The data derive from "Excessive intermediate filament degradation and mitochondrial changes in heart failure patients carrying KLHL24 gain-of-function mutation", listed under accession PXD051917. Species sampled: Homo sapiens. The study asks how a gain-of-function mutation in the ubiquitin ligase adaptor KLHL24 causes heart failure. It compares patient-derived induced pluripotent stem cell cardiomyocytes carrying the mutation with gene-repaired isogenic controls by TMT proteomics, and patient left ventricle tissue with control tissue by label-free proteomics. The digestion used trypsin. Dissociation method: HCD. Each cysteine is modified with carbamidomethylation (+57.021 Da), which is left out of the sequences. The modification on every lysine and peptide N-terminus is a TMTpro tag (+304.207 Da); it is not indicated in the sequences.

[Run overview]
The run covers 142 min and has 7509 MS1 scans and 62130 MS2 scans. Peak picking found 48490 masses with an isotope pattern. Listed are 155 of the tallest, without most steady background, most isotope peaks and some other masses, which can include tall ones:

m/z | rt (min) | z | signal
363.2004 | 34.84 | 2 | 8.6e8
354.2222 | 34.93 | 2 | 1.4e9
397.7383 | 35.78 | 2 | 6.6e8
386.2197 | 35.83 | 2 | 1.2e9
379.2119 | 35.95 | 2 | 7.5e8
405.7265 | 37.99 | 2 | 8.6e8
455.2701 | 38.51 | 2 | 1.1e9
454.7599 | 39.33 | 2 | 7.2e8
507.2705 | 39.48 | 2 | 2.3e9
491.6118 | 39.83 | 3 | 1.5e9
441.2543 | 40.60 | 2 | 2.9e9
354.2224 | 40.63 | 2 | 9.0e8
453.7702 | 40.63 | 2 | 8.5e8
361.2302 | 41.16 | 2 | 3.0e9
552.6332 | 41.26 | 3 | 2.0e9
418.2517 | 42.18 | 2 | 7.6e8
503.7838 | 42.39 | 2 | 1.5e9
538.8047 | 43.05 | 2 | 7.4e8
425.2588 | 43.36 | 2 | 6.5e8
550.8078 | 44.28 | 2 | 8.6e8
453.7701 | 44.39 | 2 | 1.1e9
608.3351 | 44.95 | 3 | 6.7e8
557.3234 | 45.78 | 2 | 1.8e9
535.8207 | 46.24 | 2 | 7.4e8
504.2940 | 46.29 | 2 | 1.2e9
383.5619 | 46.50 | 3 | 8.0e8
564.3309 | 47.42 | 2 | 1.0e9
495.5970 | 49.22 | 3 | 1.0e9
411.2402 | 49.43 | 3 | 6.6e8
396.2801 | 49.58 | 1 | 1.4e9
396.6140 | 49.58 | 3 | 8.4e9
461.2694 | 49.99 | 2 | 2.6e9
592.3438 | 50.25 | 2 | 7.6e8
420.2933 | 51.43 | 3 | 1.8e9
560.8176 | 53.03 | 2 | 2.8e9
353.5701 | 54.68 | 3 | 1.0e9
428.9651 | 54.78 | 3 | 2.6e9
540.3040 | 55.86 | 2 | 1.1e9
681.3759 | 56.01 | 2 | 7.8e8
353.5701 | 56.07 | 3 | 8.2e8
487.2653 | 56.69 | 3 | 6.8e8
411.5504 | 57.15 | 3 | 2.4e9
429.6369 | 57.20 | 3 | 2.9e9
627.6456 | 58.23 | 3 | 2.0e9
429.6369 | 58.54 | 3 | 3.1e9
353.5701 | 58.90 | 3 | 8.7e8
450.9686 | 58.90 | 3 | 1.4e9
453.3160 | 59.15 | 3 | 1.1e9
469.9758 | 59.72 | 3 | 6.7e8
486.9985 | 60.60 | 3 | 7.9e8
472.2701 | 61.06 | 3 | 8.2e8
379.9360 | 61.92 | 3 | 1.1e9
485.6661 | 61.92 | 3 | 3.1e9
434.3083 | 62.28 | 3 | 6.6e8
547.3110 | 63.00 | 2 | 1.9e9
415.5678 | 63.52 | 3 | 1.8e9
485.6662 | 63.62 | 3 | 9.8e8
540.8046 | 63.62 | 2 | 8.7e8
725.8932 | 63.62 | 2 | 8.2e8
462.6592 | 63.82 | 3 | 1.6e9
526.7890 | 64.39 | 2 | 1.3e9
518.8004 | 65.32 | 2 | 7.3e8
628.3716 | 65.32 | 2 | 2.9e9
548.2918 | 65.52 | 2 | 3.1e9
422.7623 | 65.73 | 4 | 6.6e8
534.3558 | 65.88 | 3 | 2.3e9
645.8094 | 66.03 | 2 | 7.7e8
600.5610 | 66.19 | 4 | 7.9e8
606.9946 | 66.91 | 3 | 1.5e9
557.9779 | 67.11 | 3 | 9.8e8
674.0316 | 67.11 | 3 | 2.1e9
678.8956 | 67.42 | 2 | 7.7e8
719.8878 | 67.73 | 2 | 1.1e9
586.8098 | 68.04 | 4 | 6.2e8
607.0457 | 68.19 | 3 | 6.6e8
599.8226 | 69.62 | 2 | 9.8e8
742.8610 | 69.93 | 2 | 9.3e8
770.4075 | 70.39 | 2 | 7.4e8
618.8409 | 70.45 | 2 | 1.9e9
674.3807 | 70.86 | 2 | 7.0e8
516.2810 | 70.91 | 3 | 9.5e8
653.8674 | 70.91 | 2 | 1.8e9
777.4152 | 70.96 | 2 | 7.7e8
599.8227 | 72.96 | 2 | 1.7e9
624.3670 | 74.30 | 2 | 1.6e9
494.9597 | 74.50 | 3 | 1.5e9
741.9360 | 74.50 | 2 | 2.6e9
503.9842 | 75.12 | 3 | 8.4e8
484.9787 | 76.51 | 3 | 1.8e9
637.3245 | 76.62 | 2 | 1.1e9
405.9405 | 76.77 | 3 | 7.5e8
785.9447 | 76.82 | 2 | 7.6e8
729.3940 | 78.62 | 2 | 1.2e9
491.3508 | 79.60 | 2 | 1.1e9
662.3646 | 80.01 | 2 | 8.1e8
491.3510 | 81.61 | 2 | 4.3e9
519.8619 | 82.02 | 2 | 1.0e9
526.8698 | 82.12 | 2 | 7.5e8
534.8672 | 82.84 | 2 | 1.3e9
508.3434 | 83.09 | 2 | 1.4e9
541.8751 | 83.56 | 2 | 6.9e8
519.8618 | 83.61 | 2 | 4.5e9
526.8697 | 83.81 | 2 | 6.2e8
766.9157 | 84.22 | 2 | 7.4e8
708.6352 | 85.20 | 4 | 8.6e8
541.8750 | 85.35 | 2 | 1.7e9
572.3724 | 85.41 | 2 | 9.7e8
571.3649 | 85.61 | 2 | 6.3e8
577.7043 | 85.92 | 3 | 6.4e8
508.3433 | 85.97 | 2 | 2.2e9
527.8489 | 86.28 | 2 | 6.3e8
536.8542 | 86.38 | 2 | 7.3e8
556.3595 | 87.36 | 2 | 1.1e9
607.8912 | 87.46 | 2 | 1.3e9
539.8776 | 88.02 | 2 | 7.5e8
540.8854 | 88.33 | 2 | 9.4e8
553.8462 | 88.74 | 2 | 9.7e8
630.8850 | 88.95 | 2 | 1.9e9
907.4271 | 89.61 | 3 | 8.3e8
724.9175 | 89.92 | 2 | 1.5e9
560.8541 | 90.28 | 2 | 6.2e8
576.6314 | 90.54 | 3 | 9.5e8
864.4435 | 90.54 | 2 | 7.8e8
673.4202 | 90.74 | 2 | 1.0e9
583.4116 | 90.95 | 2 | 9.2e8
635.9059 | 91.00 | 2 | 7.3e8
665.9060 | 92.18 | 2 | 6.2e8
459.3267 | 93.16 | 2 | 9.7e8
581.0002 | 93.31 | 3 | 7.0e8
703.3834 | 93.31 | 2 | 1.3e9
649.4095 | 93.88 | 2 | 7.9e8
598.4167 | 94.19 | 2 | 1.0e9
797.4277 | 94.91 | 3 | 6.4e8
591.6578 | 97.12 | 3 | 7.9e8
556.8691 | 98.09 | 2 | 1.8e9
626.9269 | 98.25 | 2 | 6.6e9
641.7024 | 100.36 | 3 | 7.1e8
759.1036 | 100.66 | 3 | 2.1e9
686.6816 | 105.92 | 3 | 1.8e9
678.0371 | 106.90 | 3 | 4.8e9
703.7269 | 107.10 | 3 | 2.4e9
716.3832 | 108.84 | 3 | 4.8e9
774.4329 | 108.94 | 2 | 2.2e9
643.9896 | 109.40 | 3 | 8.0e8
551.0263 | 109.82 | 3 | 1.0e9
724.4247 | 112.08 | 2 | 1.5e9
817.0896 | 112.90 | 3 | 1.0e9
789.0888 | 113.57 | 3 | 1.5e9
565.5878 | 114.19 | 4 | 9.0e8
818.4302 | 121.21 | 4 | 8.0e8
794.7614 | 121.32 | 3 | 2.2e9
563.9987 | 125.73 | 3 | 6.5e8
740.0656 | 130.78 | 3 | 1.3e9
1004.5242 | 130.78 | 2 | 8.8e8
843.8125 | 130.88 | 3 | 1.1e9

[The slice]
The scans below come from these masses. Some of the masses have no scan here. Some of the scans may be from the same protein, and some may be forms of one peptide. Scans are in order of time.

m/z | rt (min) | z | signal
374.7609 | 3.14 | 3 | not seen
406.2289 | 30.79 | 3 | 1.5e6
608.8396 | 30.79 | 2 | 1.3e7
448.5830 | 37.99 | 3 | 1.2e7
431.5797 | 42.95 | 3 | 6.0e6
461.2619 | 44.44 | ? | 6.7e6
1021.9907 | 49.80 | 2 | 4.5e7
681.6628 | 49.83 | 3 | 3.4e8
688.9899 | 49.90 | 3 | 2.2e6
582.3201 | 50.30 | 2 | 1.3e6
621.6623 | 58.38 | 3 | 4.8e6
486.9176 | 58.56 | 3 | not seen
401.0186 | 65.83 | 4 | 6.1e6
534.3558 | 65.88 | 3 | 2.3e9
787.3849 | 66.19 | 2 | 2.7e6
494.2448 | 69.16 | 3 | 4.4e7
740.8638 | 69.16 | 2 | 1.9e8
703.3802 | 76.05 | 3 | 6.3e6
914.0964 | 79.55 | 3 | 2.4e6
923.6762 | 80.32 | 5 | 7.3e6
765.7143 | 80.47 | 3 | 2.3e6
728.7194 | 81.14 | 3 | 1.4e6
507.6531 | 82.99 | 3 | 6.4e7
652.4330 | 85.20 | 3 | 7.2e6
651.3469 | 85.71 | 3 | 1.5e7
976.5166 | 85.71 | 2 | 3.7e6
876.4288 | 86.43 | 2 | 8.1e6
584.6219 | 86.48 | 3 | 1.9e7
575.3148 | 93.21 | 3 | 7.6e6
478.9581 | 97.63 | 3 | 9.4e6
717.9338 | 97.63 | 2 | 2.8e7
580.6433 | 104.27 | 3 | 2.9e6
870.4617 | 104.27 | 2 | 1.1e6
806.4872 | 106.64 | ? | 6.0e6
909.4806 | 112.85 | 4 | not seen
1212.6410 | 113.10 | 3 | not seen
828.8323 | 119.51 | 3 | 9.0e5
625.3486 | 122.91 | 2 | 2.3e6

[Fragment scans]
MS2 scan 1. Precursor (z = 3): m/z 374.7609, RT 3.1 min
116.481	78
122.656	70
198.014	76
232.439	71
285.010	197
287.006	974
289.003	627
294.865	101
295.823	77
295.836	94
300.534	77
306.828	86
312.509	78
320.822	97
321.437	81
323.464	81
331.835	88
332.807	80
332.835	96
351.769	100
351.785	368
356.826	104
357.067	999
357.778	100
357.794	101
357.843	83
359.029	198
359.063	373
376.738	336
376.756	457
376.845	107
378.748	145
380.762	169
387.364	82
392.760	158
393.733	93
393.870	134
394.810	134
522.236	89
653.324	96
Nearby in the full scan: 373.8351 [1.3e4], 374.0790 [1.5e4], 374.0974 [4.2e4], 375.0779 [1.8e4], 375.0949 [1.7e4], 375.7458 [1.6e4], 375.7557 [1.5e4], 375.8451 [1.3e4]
Fragment assignments: no ion series assigned
Potential peptides: no reliable match

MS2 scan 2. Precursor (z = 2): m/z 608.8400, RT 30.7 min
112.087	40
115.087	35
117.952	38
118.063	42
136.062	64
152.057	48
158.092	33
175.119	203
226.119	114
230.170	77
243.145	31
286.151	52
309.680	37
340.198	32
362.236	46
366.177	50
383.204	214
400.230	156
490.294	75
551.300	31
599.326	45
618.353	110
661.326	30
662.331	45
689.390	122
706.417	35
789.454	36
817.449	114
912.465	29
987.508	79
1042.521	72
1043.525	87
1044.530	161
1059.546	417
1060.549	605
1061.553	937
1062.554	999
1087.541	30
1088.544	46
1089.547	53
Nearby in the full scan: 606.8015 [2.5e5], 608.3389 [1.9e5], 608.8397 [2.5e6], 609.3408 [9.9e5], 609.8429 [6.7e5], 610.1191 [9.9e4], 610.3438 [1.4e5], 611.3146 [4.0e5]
Fragment assignments: {"175.119": "y1", "400.230": "y3", "599.326": "y5", "362.236": "b1", "490.294": "b2", "618.353": "b3", "689.390": "b4", "817.449": "b5", "158.092": "y1-NH3", "286.151": "y2-NH3", "383.204": "y3-NH3", "789.454": "a5", "112.087": "imm R-NH3"}
Potential peptides:
#1 GQQAQPQR, probability 99%
From: Pleckstrin homology domain-containing family A member 7 (PLEKHA7, Q6IQ23)

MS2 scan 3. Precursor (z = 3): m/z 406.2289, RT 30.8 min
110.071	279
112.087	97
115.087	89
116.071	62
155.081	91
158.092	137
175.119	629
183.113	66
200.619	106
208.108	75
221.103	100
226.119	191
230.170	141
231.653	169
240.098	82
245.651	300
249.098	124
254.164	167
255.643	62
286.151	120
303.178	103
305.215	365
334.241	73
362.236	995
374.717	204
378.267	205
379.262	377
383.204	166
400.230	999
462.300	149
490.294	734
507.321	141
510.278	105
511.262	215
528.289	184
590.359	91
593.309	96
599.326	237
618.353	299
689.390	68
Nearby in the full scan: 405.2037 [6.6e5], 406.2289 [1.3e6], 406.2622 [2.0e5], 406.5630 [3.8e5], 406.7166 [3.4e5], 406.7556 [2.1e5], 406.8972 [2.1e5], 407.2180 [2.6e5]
The same neutral mass as scan 2, at another charge and at about the same time. Shared peaks include that scan's b1, b2, b3, b4, y1, y3 and y5.
Fragment assignments: {"175.119": "y1", "303.178": "y2", "400.230": "y3", "200.619": "y3++", "528.289": "y4", "599.326": "y5", "362.236": "b1", "490.294": "b2", "618.353": "b3", "689.390": "b4", "158.092": "y1-NH3", "286.151": "y2-NH3", "383.204": "y3-NH3", "510.278": "y4-H2O", "511.262": "y4-NH3", "334.241": "a1", "462.300": "a2", "590.359": "a3", "226.119": "int QP", "112.087": "imm R-NH3", "305.215": "tag ion"}
Potential peptides:
#1 GQQAQPQR, probability 99%
From: Pleckstrin homology domain-containing family A member 7 (PLEKHA7, Q6IQ23)

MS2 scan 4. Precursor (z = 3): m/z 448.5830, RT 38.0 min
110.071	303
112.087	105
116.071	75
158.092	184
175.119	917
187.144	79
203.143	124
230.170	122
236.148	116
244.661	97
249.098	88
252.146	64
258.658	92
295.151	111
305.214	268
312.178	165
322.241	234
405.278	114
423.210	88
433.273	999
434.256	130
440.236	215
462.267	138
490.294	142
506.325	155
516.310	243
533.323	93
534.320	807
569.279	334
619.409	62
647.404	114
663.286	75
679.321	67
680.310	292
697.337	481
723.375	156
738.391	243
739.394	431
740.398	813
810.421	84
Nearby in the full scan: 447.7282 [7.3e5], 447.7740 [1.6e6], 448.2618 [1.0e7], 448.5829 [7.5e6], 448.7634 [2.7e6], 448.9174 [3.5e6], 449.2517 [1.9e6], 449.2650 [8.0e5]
Fragment assignments: {"175.119": "y1", "312.178": "y2", "440.236": "y3", "569.279": "y4", "697.337": "y5", "810.421": "y6", "433.273": "b1", "534.320": "b2", "647.404": "b3", "158.092": "y1-NH3", "295.151": "y2-NH3", "423.210": "y3-NH3", "679.321": "y5-H2O", "680.310": "y5-NH3", "516.310": "b2-H2O", "405.278": "a1", "506.325": "a2", "619.409": "a3", "110.071": "imm H", "112.087": "imm R-NH3", "305.214": "tag ion"}
Potential peptides:
#1 QTLQEQHR, probability 99%
From: Pleckstrin homology domain-containing family A member 7 (PLEKHA7, Q6IQ23)

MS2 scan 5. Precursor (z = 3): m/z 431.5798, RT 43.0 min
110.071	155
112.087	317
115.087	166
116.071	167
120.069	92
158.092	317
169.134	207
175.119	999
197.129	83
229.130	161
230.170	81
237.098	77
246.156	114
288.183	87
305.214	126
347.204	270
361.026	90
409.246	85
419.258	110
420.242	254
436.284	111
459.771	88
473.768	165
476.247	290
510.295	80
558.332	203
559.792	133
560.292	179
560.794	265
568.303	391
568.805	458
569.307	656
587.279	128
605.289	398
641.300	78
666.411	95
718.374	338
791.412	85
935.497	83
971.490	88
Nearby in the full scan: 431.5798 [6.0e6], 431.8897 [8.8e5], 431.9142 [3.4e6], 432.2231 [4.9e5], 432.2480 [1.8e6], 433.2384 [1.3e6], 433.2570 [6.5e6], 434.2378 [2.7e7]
Fragment assignments: {"175.119": "y1", "246.156": "y2", "347.204": "y3", "476.247": "y4", "605.289": "y5", "718.374": "y6", "419.258": "b1", "288.183": "b2++", "409.246": "b4++", "473.768": "b5++", "158.092": "y1-NH3", "229.130": "y2-NH3", "587.279": "y5-H2O", "558.332": "b2-NH3", "112.087": "imm R-NH3", "305.214": "tag ion"}
Potential peptides:
#1 NRLEETAR, probability 99%
From: ADP-ribosylhydrolase ARH1 (ADPRH, P54922)

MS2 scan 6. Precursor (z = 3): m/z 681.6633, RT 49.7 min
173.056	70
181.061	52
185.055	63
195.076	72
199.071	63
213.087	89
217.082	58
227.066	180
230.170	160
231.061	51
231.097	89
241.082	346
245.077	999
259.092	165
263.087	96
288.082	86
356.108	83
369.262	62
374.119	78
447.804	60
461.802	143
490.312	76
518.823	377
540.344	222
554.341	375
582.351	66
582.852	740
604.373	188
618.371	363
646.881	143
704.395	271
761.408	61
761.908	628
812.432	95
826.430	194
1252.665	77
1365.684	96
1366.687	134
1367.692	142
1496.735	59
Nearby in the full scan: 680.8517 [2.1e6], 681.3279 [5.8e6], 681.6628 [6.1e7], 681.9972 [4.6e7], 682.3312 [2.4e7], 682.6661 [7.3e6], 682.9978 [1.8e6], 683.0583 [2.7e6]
Fragment assignments: {"263.087": "y2", "369.262": "b1++", "461.802": "b3++", "490.312": "b4++", "518.823": "b5++", "554.341": "b6++", "582.852": "b7++", "618.371": "b8++", "646.881": "b9++", "704.395": "b10++", "761.908": "b11++", "826.430": "b12++", "245.077": "y2-H2O", "374.119": "y3-H2O", "173.056": "int GD", "231.061": "int DD", "231.097": "int EE-CO", "241.082": "int EE-H2O", "259.092": "int EE", "288.082": "int GDD"}
Potential peptides:
#1 KGQGGAGAGDDEEED, probability 99%
From: Small ribosomal subunit protein uS4 (RPS9, P46781)

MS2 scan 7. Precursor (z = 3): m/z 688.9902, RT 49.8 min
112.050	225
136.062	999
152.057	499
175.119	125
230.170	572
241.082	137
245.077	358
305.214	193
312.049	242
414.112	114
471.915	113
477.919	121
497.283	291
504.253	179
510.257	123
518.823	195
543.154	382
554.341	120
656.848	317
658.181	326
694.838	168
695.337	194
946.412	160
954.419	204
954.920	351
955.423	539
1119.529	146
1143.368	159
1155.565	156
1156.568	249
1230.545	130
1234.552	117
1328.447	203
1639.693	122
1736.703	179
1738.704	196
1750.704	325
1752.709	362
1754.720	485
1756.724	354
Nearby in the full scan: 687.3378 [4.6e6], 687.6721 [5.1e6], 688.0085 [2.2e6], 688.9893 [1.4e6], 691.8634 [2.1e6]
Fragment assignments: {"414.112": "y3", "543.154": "y4", "658.181": "y5", "1143.368": "y12", "1328.447": "y14", "518.823": "b5++", "554.341": "b6++", "245.077": "y2-H2O", "305.214": "tag ion"}
Potential peptides:
#1 KGQGGAGAGDDEEED with a sodium ion in place of a proton (+21.982 Da); the site is not settled, probability 90%
From: Small ribosomal subunit protein uS4 (RPS9, P46781)

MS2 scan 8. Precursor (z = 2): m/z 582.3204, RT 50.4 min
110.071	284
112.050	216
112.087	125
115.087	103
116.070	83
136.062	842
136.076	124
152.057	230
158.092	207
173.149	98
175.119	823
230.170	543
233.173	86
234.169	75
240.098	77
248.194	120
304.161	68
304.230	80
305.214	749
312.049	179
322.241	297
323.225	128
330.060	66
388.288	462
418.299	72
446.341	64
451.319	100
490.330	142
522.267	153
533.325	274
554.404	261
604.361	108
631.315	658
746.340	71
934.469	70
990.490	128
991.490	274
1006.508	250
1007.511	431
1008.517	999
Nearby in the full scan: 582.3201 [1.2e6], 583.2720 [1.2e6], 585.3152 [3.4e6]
Fragment assignments: {"175.119": "y1", "304.161": "y2", "631.315": "y5", "746.340": "y6", "418.299": "b1", "533.325": "b2", "604.361": "b3", "158.092": "y1-NH3", "112.087": "imm R-NH3", "305.214": "tag ion"}
Potential peptides:
#1 LDAQQER, probability 98%
From: Gamma-tubulin complex component 5 (TUBGCP5, Q96RT8)

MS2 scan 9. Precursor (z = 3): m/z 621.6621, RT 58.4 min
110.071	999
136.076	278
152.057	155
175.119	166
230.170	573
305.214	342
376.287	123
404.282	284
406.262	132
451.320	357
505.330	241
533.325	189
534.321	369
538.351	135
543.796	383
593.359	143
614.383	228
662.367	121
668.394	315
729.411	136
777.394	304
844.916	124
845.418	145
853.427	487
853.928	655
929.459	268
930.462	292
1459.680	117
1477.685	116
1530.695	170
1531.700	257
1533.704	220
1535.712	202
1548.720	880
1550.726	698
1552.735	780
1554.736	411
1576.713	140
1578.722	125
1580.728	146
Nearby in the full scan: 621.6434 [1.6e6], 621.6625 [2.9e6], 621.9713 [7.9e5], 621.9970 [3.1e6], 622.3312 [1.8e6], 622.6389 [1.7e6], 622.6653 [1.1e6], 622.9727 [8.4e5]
Fragment assignments: {"451.320": "y1", "614.383": "y2", "729.411": "y3", "543.796": "y6++", "404.282": "b1", "533.325": "b2", "662.367": "b3", "777.394": "b4", "376.287": "a1", "505.330": "a2", "136.076": "imm Y", "305.214": "tag ion"}
Potential peptides:
#1 VEEDSNRDYK, probability 99%
From: Protein phosphatase 1 regulatory subunit 12B (PPP1R12B, O60237)

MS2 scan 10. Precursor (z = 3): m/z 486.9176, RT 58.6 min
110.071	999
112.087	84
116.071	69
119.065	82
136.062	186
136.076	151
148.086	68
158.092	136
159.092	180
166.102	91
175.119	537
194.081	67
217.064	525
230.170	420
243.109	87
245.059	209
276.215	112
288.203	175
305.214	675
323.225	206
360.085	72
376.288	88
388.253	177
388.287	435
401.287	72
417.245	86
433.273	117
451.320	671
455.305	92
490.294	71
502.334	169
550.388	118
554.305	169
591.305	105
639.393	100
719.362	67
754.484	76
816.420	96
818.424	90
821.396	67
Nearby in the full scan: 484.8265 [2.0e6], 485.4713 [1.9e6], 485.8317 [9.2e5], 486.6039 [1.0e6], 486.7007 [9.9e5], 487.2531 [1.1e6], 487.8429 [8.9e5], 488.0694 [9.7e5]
Fragment assignments: {"175.119": "y1", "288.203": "y2", "417.245": "y3", "554.305": "y4", "591.305": "b3", "719.362": "b4", "158.092": "y1-NH3", "110.071": "imm H", "112.087": "imm R-NH3", "159.092": "imm W", "305.214": "tag ion"}
Potential peptides:
#1 NGDQWHEIR, probability 99%
From: Wee1-like protein kinase (WEE1, P30291)
Probable co-eluting peptide: GAGTDDHTLIR, 3+, precursor 487.27. Ions: y3 401.287, b2 433.273, b3 490.294, y4 502.334, y5 639.393, b6 821.396

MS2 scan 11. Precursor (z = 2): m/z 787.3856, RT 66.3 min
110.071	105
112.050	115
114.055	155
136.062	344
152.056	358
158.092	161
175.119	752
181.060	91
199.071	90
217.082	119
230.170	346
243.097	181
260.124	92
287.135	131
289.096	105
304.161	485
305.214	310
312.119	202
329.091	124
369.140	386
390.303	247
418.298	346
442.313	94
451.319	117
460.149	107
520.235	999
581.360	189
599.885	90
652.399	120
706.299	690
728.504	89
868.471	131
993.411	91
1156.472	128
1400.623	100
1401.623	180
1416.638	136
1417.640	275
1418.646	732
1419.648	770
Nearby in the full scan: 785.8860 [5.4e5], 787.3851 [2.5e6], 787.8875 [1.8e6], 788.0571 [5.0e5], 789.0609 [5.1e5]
Fragment assignments: {"175.119": "y1", "304.161": "y2", "520.235": "y4", "706.299": "y6", "993.411": "y9", "1156.472": "y10", "418.298": "b1", "581.360": "b2", "652.399": "b3", "868.471": "b5", "158.092": "y1-NH3", "287.135": "y2-NH3", "390.303": "a1", "199.071": "int TD-H2O", "217.082": "int TD", "305.214": "tag ion"}
Potential peptides:
#1 LYATDADSEER, probability 99%
From: Protocadherin-20 (PCDH20, Q8N6Y1)

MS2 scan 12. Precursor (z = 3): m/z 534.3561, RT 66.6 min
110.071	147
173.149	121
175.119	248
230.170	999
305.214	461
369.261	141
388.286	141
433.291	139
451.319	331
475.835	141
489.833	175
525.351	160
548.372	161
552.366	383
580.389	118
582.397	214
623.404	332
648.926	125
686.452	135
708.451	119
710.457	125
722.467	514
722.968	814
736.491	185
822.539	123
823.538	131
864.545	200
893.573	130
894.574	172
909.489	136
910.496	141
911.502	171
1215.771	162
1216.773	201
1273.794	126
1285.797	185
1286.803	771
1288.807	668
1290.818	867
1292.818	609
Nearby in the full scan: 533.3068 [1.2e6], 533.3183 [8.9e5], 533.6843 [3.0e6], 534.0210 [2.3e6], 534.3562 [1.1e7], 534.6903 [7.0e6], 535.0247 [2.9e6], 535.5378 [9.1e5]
Fragment assignments: {"451.319": "y1", "552.366": "y2", "623.404": "y3", "722.467": "y4", "489.833": "b4++", "525.351": "b5++", "305.214": "tag ion"}
Potential peptides:
#1 AAKVATK, probability 95%
From: PHD finger protein 3 (PHF3, Q92576)

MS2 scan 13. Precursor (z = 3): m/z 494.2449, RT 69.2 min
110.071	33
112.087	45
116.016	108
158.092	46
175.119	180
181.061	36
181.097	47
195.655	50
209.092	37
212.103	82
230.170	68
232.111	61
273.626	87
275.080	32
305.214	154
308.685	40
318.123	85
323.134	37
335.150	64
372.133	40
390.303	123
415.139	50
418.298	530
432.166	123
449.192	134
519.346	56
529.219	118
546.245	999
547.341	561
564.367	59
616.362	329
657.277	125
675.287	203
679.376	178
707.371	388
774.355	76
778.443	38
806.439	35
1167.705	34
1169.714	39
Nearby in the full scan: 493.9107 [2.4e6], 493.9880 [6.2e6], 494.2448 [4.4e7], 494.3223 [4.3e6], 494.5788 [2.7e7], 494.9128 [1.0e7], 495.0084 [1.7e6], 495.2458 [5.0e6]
Fragment assignments: {"175.119": "y1", "335.150": "y2", "449.192": "y3", "546.245": "y4", "273.626": "y4++", "675.287": "y5", "774.355": "y6", "418.298": "b1", "547.341": "b2", "707.371": "b3", "806.439": "b4", "158.092": "y1-NH3", "318.123": "y2-NH3", "432.166": "y3-NH3", "529.219": "y4-NH3", "657.277": "y5-H2O", "390.303": "a1", "519.346": "a2", "679.376": "a3", "778.443": "a4", "212.103": "int PN", "275.080": "int NC", "372.133": "int PNC", "112.087": "imm R-NH3", "305.214": "tag ion"}
Potential peptides:
#1 LECVEPNCR, probability 99%
From: Large ribosomal subunit protein eL42 (RPL36A, P83881) (or a close relative)

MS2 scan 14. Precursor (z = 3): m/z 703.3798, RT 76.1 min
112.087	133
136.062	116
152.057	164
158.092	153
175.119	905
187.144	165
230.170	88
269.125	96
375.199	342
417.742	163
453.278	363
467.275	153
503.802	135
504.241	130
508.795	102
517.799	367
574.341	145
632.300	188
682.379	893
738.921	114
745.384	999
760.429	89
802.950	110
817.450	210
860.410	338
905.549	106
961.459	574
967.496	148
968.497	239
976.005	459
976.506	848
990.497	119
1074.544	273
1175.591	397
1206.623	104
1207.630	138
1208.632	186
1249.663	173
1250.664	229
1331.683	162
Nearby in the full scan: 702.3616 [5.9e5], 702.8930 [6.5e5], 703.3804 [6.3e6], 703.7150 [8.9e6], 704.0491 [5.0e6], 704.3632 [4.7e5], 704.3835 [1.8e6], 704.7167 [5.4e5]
Fragment assignments: {"175.119": "y1", "375.199": "y3", "504.241": "y4", "632.300": "y5", "745.384": "y6", "860.410": "y7", "961.459": "y8", "1074.544": "y9", "1175.591": "y10", "1331.683": "y12", "417.742": "b5++", "467.275": "b6++", "517.799": "b7++", "574.341": "b8++", "682.379": "b10++", "738.921": "b11++", "802.950": "b12++", "158.092": "y1-NH3", "760.429": "b4-NH3", "817.450": "b5-NH3", "508.795": "b7-H2O++", "112.087": "imm R-NH3"}
Potential peptides:
#1 RSTQGVTLTDLQEAER, probability 99%
From: Protein phosphatase 1 regulatory subunit 12B (PPP1R12B, O60237)

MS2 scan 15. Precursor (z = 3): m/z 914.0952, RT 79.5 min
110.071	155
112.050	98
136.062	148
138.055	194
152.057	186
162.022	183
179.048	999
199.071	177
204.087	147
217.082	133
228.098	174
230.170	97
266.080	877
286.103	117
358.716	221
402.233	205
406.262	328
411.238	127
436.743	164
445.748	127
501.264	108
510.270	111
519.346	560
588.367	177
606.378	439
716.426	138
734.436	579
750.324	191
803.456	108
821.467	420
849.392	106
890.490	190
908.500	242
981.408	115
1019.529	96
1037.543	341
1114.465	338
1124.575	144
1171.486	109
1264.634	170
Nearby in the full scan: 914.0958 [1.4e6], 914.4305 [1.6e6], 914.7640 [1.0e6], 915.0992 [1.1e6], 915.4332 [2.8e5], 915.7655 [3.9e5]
Fragment assignments: {"179.048": "y1", "266.080": "y2", "1114.465": "y10", "1171.486": "y11", "406.262": "b1", "519.346": "b2", "606.378": "b3", "734.436": "b4", "821.467": "b5", "908.500": "b6", "1037.543": "b7", "1124.575": "b8", "588.367": "b3-H2O", "716.426": "b4-H2O", "803.456": "b5-H2O", "890.490": "b6-H2O", "1019.529": "b7-H2O", "1264.634": "b10-H2O", "199.071": "int SE-H2O", "217.082": "int SE", "110.071": "imm H"}
Potential peptides:
#1 TLSQSSESGTLSSGPPGHTMEVSC, probability 99%
From: Protein NDRG2 (NDRG2, Q9UN36)

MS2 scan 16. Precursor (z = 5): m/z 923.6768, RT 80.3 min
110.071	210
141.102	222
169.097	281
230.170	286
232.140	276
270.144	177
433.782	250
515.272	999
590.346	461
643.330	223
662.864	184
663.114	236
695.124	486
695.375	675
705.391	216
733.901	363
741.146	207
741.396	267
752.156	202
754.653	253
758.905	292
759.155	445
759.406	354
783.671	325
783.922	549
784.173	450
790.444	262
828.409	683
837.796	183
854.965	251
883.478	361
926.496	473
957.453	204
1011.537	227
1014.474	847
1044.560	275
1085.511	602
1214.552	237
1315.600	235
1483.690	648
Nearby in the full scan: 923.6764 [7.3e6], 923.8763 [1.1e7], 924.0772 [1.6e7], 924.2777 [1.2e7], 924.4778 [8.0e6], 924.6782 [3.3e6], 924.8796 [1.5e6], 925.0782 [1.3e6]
Fragment assignments: {"232.140": "y2", "515.272": "y4", "643.330": "y5", "828.409": "y7", "957.453": "y8", "1014.474": "y9", "1085.511": "y10", "1214.552": "y11", "1315.600": "y12", "1483.690": "y14", "433.782": "b2++", "590.346": "b5++", "705.391": "b7++", "733.901": "b8++", "790.444": "b9++", "854.965": "b10++", "883.478": "b11++", "837.796": "b15+++", "926.496": "b17+++", "1011.537": "b20+++", "1044.560": "b21+++", "141.102": "int PA-CO", "169.097": "int PA", "270.144": "int PAT", "110.071": "imm H"}
Potential peptides:
#1 EKPTDTEGLEGSPEKHEPSAVPATEAGEGQQPWGR, probability 99%
From: Protein phosphatase 1 regulatory subunit 12B (PPP1R12B, O60237)

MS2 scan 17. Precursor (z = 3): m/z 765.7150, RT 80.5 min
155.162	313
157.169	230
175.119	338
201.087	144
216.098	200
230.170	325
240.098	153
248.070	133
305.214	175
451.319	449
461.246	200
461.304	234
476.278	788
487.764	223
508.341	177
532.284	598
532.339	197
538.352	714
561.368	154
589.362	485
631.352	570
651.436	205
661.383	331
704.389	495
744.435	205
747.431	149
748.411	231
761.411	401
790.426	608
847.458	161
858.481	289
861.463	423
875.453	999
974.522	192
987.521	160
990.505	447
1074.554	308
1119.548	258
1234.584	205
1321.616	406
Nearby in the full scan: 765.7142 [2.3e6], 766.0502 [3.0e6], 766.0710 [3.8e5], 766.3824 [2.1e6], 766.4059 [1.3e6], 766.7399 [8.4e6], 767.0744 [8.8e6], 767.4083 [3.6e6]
Fragment assignments: {"175.119": "y1", "461.246": "y4", "532.284": "y5", "631.352": "y6", "744.435": "y7", "858.481": "y8", "987.521": "y9", "1074.554": "y10", "1234.584": "y11", "1321.616": "y12", "476.278": "b2", "589.362": "b3", "704.389": "b4", "761.411": "b5", "875.453": "b6", "974.522": "b7", "561.368": "a3", "847.458": "a6", "216.098": "int NT", "248.070": "int SC", "305.214": "tag ion"}
Potential peptides:
#1 GNIDGNVSCSENLVANTAR, probability 99%
From: PHD finger protein 3 (PHF3, Q92576)

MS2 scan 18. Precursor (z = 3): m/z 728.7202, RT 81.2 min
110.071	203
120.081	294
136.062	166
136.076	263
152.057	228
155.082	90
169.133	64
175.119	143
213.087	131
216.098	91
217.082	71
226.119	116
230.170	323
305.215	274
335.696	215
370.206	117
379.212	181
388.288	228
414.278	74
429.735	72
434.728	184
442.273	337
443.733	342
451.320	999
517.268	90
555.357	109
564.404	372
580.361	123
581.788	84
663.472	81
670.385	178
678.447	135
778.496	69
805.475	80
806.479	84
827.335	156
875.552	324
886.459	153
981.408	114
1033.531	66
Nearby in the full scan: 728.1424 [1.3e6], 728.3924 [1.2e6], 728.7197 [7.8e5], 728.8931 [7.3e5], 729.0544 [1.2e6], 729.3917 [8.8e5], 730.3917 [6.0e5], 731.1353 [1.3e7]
Fragment assignments: {"451.320": "y1", "564.404": "y2", "678.447": "y3", "442.273": "b1", "555.357": "b2", "670.385": "b3", "335.696": "b3++", "379.212": "b4++", "886.459": "b5", "443.733": "b5++", "1033.531": "b6", "517.268": "b6++", "581.788": "b7++", "370.206": "b4-H2O++", "434.728": "b5-H2O++", "414.278": "a1", "216.098": "int NT", "217.082": "int SE", "110.071": "imm H", "120.081": "imm F", "305.215": "tag ion"}
Potential peptides:
#1 HIDSEFEENTNLK, probability 99%
From: Swi5-dependent recombination DNA repair protein 1 homolog (SFR1, Q86XK3)

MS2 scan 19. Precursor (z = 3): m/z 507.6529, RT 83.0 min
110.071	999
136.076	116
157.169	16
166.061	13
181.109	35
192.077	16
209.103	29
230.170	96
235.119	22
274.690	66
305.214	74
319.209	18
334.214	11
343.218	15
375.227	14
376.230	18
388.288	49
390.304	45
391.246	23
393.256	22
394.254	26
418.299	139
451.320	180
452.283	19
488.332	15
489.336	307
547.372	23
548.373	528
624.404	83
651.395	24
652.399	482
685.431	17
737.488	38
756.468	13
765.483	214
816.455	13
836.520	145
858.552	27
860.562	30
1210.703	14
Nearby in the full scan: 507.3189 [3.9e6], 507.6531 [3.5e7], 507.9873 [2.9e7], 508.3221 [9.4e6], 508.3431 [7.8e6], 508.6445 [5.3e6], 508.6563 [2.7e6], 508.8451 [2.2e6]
Fragment assignments: {"451.320": "y1", "548.373": "y2", "274.690": "y2++", "685.431": "y3", "343.218": "y3++", "756.468": "y4", "418.299": "b1", "489.336": "b2", "652.399": "b3", "765.483": "b4", "836.520": "b5", "390.304": "a1", "624.404": "a3", "737.488": "a4", "181.109": "int AH-CO", "209.103": "int AH", "235.119": "int HP", "110.071": "imm H", "136.076": "imm Y", "305.214": "tag ion"}
Potential peptides:
#1 LAYIAHPK, probability 99%
From: Large ribosomal subunit protein eL29 (RPL29, P47914)

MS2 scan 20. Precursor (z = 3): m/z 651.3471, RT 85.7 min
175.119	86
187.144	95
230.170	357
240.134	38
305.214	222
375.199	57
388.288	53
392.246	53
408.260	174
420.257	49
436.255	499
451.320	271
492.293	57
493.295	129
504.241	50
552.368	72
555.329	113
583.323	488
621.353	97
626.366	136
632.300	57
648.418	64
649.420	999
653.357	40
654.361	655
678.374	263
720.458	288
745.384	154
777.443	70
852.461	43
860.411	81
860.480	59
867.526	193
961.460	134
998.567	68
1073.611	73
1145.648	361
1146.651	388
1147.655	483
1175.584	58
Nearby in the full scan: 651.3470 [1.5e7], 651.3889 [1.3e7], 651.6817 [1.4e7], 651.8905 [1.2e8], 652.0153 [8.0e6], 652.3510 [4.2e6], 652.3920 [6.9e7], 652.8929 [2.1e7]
Against scan 14, this peptide measures about 156.10 Da lighter. The peaks in common include that scan's y1, y3, y4, y5, y6, y7, y8 and y10.
Fragment assignments: {"175.119": "y1", "375.199": "y3", "504.241": "y4", "632.300": "y5", "745.384": "y6", "860.411": "y7", "961.460": "y8", "1175.584": "y10", "392.246": "b1", "493.295": "b2", "621.353": "b3", "678.374": "b4", "777.443": "b5", "860.480": "b6-H2O", "305.214": "tag ion"}
Potential peptides:
#1 STQGVTLTDLQEAER, probability 99%
From: Protein phosphatase 1 regulatory subunit 12B (PPP1R12B, O60237)

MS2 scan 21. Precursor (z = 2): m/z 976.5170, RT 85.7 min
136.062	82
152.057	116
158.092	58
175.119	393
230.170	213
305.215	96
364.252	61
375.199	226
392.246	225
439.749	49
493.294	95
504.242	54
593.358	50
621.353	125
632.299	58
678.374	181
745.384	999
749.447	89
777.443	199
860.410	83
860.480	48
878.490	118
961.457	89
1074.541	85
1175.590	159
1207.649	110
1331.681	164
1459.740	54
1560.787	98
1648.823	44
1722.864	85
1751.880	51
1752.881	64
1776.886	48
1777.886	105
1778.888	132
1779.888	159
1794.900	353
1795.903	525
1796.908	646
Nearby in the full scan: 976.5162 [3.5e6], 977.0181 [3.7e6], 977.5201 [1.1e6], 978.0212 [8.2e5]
The same neutral mass as scan 20, in a different charge state and at about the same time. Shared peaks include that scan's y1, y3, y4, y5, y6, y7, y8 and y10.
Fragment assignments: {"175.119": "y1", "375.199": "y3", "504.242": "y4", "632.299": "y5", "745.384": "y6", "860.410": "y7", "961.457": "y8", "1074.541": "y9", "1175.590": "y10", "1331.681": "y12", "1459.740": "y13", "1560.787": "y14", "392.246": "b1", "493.294": "b2", "621.353": "b3", "678.374": "b4", "777.443": "b5", "878.490": "b6", "1207.649": "b9", "158.092": "y1-NH3", "860.480": "b6-H2O", "364.252": "a1", "593.358": "a3", "749.447": "a5", "305.215": "tag ion"}
Potential peptides:
#1 STQGVTLTDLQEAER, probability 99%
From: Protein phosphatase 1 regulatory subunit 12B (PPP1R12B, O60237)

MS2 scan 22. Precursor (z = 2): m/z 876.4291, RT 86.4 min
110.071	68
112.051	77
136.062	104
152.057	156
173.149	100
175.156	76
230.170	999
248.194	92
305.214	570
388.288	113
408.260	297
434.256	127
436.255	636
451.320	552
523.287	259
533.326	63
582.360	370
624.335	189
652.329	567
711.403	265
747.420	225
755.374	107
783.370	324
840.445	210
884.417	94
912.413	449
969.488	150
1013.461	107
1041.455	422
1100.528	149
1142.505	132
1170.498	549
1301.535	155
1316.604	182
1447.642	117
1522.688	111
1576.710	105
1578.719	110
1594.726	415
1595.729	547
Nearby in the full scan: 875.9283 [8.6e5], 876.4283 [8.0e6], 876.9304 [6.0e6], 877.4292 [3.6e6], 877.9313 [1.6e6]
Fragment assignments: {"451.320": "y1", "582.360": "y2", "711.403": "y3", "840.445": "y4", "969.488": "y5", "1100.528": "y6", "1316.604": "y8", "436.255": "b1", "523.287": "b2", "652.329": "b3", "783.370": "b4", "912.413": "b5", "1041.455": "b6", "1170.498": "b7", "1301.535": "b8", "408.260": "a1", "624.335": "a3", "755.374": "a4", "884.417": "a5", "1013.461": "a6", "1142.505": "a7", "305.214": "tag ion"}
Potential peptides:
#1 MSEMEEEMK, probability 99%
From: Protein phosphatase 1 regulatory subunit 12B (PPP1R12B, O60237)

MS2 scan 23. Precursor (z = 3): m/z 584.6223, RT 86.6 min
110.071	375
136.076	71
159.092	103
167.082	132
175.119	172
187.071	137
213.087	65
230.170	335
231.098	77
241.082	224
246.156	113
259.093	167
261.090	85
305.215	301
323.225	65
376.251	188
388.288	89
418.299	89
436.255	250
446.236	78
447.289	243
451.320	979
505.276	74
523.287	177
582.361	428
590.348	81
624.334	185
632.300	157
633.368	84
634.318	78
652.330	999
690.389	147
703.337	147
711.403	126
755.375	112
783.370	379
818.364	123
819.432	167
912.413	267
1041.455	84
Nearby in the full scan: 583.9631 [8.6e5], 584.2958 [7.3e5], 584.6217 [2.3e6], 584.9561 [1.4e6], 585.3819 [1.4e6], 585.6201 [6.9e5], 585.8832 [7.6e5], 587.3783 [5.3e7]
Same neutral mass as scan 22, at another charge and at about the same time. Shared peaks include that scan's b2, b3, b4, b5, b6, y1, y2 and y3.
Fragment assignments: {"451.320": "y1", "582.361": "y2", "711.403": "y3", "436.255": "b1", "523.287": "b2", "652.330": "b3", "783.370": "b4", "912.413": "b5", "1041.455": "b6", "505.276": "b2-H2O", "634.318": "b3-H2O", "624.334": "a3", "755.375": "a4", "231.098": "int EE-CO", "241.082": "int EE-H2O", "259.093": "int EE", "261.090": "int EM", "305.215": "tag ion"}
Potential peptides:
#1 MSEMEEEMK, probability 99%
From: Protein phosphatase 1 regulatory subunit 12B (PPP1R12B, O60237)
Probable co-eluting peptide: AAWGELDAGEAEAR, 3+, precursor 583.96. Ions: y1 175.119, y2 246.156, y4 446.236, b2 447.289, y6 632.300, b3 633.368, b4 690.389, y7 703.337, y8 818.364, b5 819.432

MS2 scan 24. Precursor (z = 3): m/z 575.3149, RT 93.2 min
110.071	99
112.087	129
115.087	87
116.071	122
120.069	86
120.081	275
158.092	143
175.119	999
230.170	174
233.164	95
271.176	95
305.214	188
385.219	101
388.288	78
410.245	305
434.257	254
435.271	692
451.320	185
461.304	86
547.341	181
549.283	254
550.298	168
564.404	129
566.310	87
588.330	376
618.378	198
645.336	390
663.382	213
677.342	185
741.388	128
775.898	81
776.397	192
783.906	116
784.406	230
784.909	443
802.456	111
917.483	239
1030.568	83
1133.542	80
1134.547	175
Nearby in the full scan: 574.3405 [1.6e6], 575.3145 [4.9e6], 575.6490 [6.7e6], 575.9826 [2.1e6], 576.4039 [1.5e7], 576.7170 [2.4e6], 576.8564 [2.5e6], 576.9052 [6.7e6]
Fragment assignments: {"175.119": "y1", "435.271": "y3", "550.298": "y4", "663.382": "y5", "410.245": "y6++", "588.330": "y9++", "434.257": "b1", "549.283": "b2", "677.342": "b3", "645.336": "b8++", "158.092": "y1-NH3", "271.176": "y2-NH3", "802.456": "y6-NH3", "917.483": "y7-NH3", "1030.568": "y8-NH3", "385.219": "int IDR", "112.087": "imm R-NH3", "120.081": "imm F", "305.214": "tag ion"}
Potential peptides:
#1 EDQIDRLDFIR, probability 99%
From: Mitofusin-1 (MFN1, Q8IWA4)

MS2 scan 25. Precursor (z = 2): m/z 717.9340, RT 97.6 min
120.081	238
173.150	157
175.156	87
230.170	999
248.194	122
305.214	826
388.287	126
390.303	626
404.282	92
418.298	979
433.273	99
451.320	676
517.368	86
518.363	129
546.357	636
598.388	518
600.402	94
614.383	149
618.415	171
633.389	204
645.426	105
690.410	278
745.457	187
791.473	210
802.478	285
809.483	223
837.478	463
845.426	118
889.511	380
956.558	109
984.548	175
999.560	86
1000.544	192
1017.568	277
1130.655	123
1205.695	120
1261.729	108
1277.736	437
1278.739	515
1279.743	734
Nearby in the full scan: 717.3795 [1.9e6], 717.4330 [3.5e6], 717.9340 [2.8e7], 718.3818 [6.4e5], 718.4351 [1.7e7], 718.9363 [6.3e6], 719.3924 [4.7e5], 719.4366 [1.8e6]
Fragment assignments: {"451.320": "y1", "598.388": "y2", "745.457": "y3", "802.478": "y4", "889.511": "y5", "1017.568": "y6", "418.298": "b1", "546.357": "b2", "633.389": "b3", "690.410": "b4", "837.478": "b5", "984.548": "b6", "999.560": "y6-H2O", "1000.544": "y6-NH3", "390.303": "a1", "518.363": "a2", "809.483": "a5", "956.558": "a6", "120.081": "imm F", "305.214": "tag ion"}
Potential peptides:
#1 IQSGFFK, probability 99%
From: Protein phosphatase 1 regulatory subunit 12B (PPP1R12B, O60237)

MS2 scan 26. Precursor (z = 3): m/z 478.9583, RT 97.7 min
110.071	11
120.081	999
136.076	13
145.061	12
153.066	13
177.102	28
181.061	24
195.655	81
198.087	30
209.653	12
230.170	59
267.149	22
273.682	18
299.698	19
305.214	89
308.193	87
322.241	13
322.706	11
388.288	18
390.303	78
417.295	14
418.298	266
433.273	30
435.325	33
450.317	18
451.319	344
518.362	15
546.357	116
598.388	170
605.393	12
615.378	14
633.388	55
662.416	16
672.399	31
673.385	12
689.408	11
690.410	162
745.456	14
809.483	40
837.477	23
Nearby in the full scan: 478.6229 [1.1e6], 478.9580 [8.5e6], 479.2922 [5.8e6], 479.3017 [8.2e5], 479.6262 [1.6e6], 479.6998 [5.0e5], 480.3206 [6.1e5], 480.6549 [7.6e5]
The same neutral mass as scan 25, in a different charge state and at about the same time. The peaks in common include that scan's b1, b2, b3, b4, b5, y1, y2 and y3.
Fragment assignments: {"451.319": "y1", "598.388": "y2", "299.698": "y2++", "745.456": "y3", "418.298": "b1", "546.357": "b2", "633.388": "b3", "690.410": "b4", "837.477": "b5", "615.378": "b3-H2O", "672.399": "b4-H2O", "673.385": "b4-NH3", "390.303": "a1", "518.362": "a2", "605.393": "a3", "662.416": "a4", "809.483": "a5", "145.061": "int SG", "120.081": "imm F", "305.214": "tag ion"}
Potential peptides:
#1 IQSGFFK, probability 99%
From: Protein phosphatase 1 regulatory subunit 12B (PPP1R12B, O60237)

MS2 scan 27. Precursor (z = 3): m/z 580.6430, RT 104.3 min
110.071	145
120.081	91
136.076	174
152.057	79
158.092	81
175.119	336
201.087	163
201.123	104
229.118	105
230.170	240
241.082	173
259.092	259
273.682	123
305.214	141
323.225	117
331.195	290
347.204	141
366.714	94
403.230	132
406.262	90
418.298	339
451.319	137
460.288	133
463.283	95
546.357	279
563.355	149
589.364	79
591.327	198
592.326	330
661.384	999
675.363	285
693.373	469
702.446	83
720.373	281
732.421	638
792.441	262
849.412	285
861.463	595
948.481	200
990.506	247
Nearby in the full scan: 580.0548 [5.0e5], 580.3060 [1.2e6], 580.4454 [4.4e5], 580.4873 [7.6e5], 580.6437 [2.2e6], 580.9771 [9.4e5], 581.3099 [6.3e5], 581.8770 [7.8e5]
Fragment assignments: {"175.119": "y1", "347.204": "y3", "460.288": "y4", "591.327": "y5", "720.373": "y6", "849.412": "y7", "948.481": "y8", "406.262": "b1", "463.283": "b2", "592.326": "b3", "693.373": "b4", "792.441": "b5", "158.092": "y1-NH3", "675.363": "b4-H2O", "305.214": "tag ion"}
Potential peptides:
#1 TGETVVEEMIATR, probability 99%
From: PHD finger protein 3 (PHF3, Q92576)

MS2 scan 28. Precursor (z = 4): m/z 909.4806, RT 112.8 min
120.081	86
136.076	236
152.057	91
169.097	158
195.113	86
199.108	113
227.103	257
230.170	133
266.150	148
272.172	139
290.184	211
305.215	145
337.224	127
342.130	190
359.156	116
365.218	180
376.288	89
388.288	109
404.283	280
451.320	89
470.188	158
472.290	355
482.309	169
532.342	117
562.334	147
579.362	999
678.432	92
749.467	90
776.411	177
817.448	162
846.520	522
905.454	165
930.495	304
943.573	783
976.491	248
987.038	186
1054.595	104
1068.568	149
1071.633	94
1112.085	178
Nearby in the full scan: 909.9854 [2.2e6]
Fragment assignments: {"272.172": "y2", "482.309": "y4", "579.362": "y5", "290.184": "y5++", "678.432": "y6", "749.467": "y7", "846.520": "y8", "943.573": "y9", "472.290": "y9++", "1071.633": "y10", "404.283": "b1", "532.342": "b2", "776.411": "b4", "905.454": "b5", "976.491": "b6", "817.448": "b12++", "930.495": "b14++", "987.038": "b15++", "1068.568": "b16++", "1112.085": "b17++", "562.334": "y5-NH3", "376.288": "a1", "169.097": "int AP", "195.113": "int PP", "199.108": "int PE-CO", "227.103": "int PE", "266.150": "int APP", "342.130": "int PED", "365.218": "int PPAV", "470.188": "int PEDQ", "136.076": "imm Y", "305.215": "tag ion"}
Potential peptides:
#1 VQEDEAPPRPPLPELYSPEDQPPAVPPLPR, probability 99%
From: a variant or close relative of Pleckstrin homology domain-containing family A member 7 (PLEKHA7, Q6IQ23)

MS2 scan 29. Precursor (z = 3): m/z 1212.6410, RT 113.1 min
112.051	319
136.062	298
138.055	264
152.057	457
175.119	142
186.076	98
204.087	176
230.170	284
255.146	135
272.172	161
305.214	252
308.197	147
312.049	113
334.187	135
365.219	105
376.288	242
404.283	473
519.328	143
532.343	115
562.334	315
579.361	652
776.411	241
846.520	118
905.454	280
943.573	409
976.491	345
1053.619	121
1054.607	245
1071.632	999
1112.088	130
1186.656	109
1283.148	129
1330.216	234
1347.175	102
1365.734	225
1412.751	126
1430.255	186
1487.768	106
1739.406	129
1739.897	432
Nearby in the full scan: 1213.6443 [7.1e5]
Fragment assignments: {"175.119": "y1", "272.172": "y2", "579.361": "y5", "846.520": "y8", "943.573": "y9", "1071.632": "y10", "1186.656": "y11", "1412.751": "y13", "1330.216": "y24++", "1365.734": "y25++", "1430.255": "y26++", "1487.768": "y27++", "404.283": "b1", "532.343": "b2", "776.411": "b4", "905.454": "b5", "976.491": "b6", "1112.088": "b17++", "255.146": "y2-NH3", "562.334": "y5-NH3", "1054.607": "y10-NH3", "376.288": "a1", "308.197": "int PPL", "365.219": "int PPAV", "305.214": "tag ion"}
Potential peptides:
#1 VQEDEAPPRPPLPELYSPEDQPPAVPPLPR as its M+1 isotope, probability 90%
From: a variant or close relative of Pleckstrin homology domain-containing family A member 7 (PLEKHA7, Q6IQ23)

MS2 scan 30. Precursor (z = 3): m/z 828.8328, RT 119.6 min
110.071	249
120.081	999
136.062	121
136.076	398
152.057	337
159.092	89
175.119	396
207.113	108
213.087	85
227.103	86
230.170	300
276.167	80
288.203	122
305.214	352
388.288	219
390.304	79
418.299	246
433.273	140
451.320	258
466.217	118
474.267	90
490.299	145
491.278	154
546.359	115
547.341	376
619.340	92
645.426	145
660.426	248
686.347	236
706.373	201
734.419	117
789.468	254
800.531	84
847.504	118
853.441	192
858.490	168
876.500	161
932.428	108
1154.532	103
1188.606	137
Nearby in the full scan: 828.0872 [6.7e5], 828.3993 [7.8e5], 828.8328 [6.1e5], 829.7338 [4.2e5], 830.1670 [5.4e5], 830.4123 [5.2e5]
Fragment assignments: {"175.119": "y1", "433.273": "b1", "546.359": "b2", "645.426": "b3", "120.081": "imm F", "136.076": "imm Y", "305.214": "tag ion"}
Potential peptides:
#1 QLVVSYFPDKVALLQR, probability 90%
From: Transmembrane protein 41A (TMEM41A, Q96HV5)

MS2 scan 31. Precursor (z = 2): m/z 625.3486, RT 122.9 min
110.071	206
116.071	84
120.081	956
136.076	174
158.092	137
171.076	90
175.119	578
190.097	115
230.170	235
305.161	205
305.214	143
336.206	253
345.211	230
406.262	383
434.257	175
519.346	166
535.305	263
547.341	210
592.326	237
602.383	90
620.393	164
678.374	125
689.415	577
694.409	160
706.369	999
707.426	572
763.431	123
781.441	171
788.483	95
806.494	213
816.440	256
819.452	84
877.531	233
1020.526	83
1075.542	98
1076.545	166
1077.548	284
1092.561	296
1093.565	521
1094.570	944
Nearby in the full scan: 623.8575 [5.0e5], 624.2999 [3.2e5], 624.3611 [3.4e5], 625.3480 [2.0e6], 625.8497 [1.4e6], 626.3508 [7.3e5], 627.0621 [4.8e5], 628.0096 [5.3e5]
Fragment assignments: {"175.119": "y1", "816.440": "y6", "434.257": "b1", "547.341": "b2", "694.409": "b3", "781.441": "b4", "158.092": "y1-NH3", "305.161": "y2-NH3", "763.431": "b4-H2O", "406.262": "a1", "519.346": "a2", "120.081": "imm F", "305.214": "tag ion"}
Potential peptides:
#1 ELFSFFR, probability 99%
From: PHD finger protein 3 (PHF3, Q92576)

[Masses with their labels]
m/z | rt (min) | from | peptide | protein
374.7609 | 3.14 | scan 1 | unknown | -
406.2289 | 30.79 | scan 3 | GQQAQPQR | PLEKHA7
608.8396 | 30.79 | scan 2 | GQQAQPQR | PLEKHA7
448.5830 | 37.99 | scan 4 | QTLQEQHR | PLEKHA7
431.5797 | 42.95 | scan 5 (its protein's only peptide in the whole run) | NRLEETAR | ADPRH (rests on one peptide)
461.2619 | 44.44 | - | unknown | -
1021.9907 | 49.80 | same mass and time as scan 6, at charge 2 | KGQGGAGAGDDEEED | RPS9
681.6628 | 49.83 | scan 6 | KGQGGAGAGDDEEED | RPS9
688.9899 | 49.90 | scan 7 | KGQGGAGAGDDEEED + a sodium ion in place of a proton (+21.982 Da) (site open) | RPS9
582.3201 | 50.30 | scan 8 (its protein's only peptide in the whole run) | LDAQQER | TUBGCP5 (rests on one peptide)
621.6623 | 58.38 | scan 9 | VEEDSNRDYK | PPP1R12B
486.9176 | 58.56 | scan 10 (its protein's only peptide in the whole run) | NGDQWHEIR | WEE1 (rests on one peptide)
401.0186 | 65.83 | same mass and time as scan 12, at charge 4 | AAKVATK | PHF3
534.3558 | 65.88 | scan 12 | AAKVATK | PHF3
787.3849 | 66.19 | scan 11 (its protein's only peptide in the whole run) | LYATDADSEER | PCDH20 (rests on one peptide)
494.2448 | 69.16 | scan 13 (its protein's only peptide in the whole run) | LECVEPNCR | RPL36A (or a close relative) (rests on one peptide)
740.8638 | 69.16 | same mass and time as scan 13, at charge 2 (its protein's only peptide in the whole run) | LECVEPNCR | RPL36A (or a close relative) (rests on one peptide)
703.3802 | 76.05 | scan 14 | RSTQGVTLTDLQEAER | PPP1R12B
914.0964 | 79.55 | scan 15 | TLSQSSESGTLSSGPPGHTMEVSC | NDRG2
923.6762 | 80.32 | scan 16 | EKPTDTEGLEGSPEKHEPSAVPATEAGEGQQPWGR | PPP1R12B
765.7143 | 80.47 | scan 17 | GNIDGNVSCSENLVANTAR | PHF3
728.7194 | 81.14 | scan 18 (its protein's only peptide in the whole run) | HIDSEFEENTNLK | SFR1 (rests on one peptide)
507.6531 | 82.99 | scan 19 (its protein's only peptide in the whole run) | LAYIAHPK | RPL29 (rests on one peptide)
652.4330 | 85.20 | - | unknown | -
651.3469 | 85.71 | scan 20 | STQGVTLTDLQEAER | PPP1R12B
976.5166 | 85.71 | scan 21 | STQGVTLTDLQEAER | PPP1R12B
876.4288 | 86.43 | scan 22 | MSEMEEEMK | PPP1R12B
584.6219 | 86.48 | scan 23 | MSEMEEEMK | PPP1R12B
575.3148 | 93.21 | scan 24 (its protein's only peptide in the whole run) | EDQIDRLDFIR | MFN1 (rests on one peptide)
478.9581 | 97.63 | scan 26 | IQSGFFK | PPP1R12B
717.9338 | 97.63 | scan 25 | IQSGFFK | PPP1R12B
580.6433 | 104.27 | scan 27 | TGETVVEEMIATR | PHF3
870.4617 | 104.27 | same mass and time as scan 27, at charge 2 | TGETVVEEMIATR | PHF3
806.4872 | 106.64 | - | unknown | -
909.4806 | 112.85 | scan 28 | VQEDEAPPRPPLPELYSPEDQPPAVPPLPR | a variant or close relative of PLEKHA7
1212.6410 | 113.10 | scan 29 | VQEDEAPPRPPLPELYSPEDQPPAVPPLPR as its M+1 isotope | a variant or close relative of PLEKHA7
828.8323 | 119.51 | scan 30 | QLVVSYFPDKVALLQR | TMEM41A
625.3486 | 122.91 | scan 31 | ELFSFFR | PHF3

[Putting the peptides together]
- Scans 2, 3, 4, 28 and 29: 3 peptides of Pleckstrin homology domain-containing family A member 7 (PLEKHA7, Q6IQ23) or of its close relatives.
- Scans 9, 14, 16, 20, 21, 22, 23, 25 and 26: 6 peptides of Protein phosphatase 1 regulatory subunit 12B (PPP1R12B, O60237). These scans cover residues 327-333, 644-659, 676-710, 874-883 and 946-954 of its 982 residues.
- Scans 12, 17, 27 and 31: 4 peptides of PHD finger protein 3 (PHF3, Q92576). These scans cover residues 304-316, 955-961, 965-971 and 1623-1641 of its 2039 residues.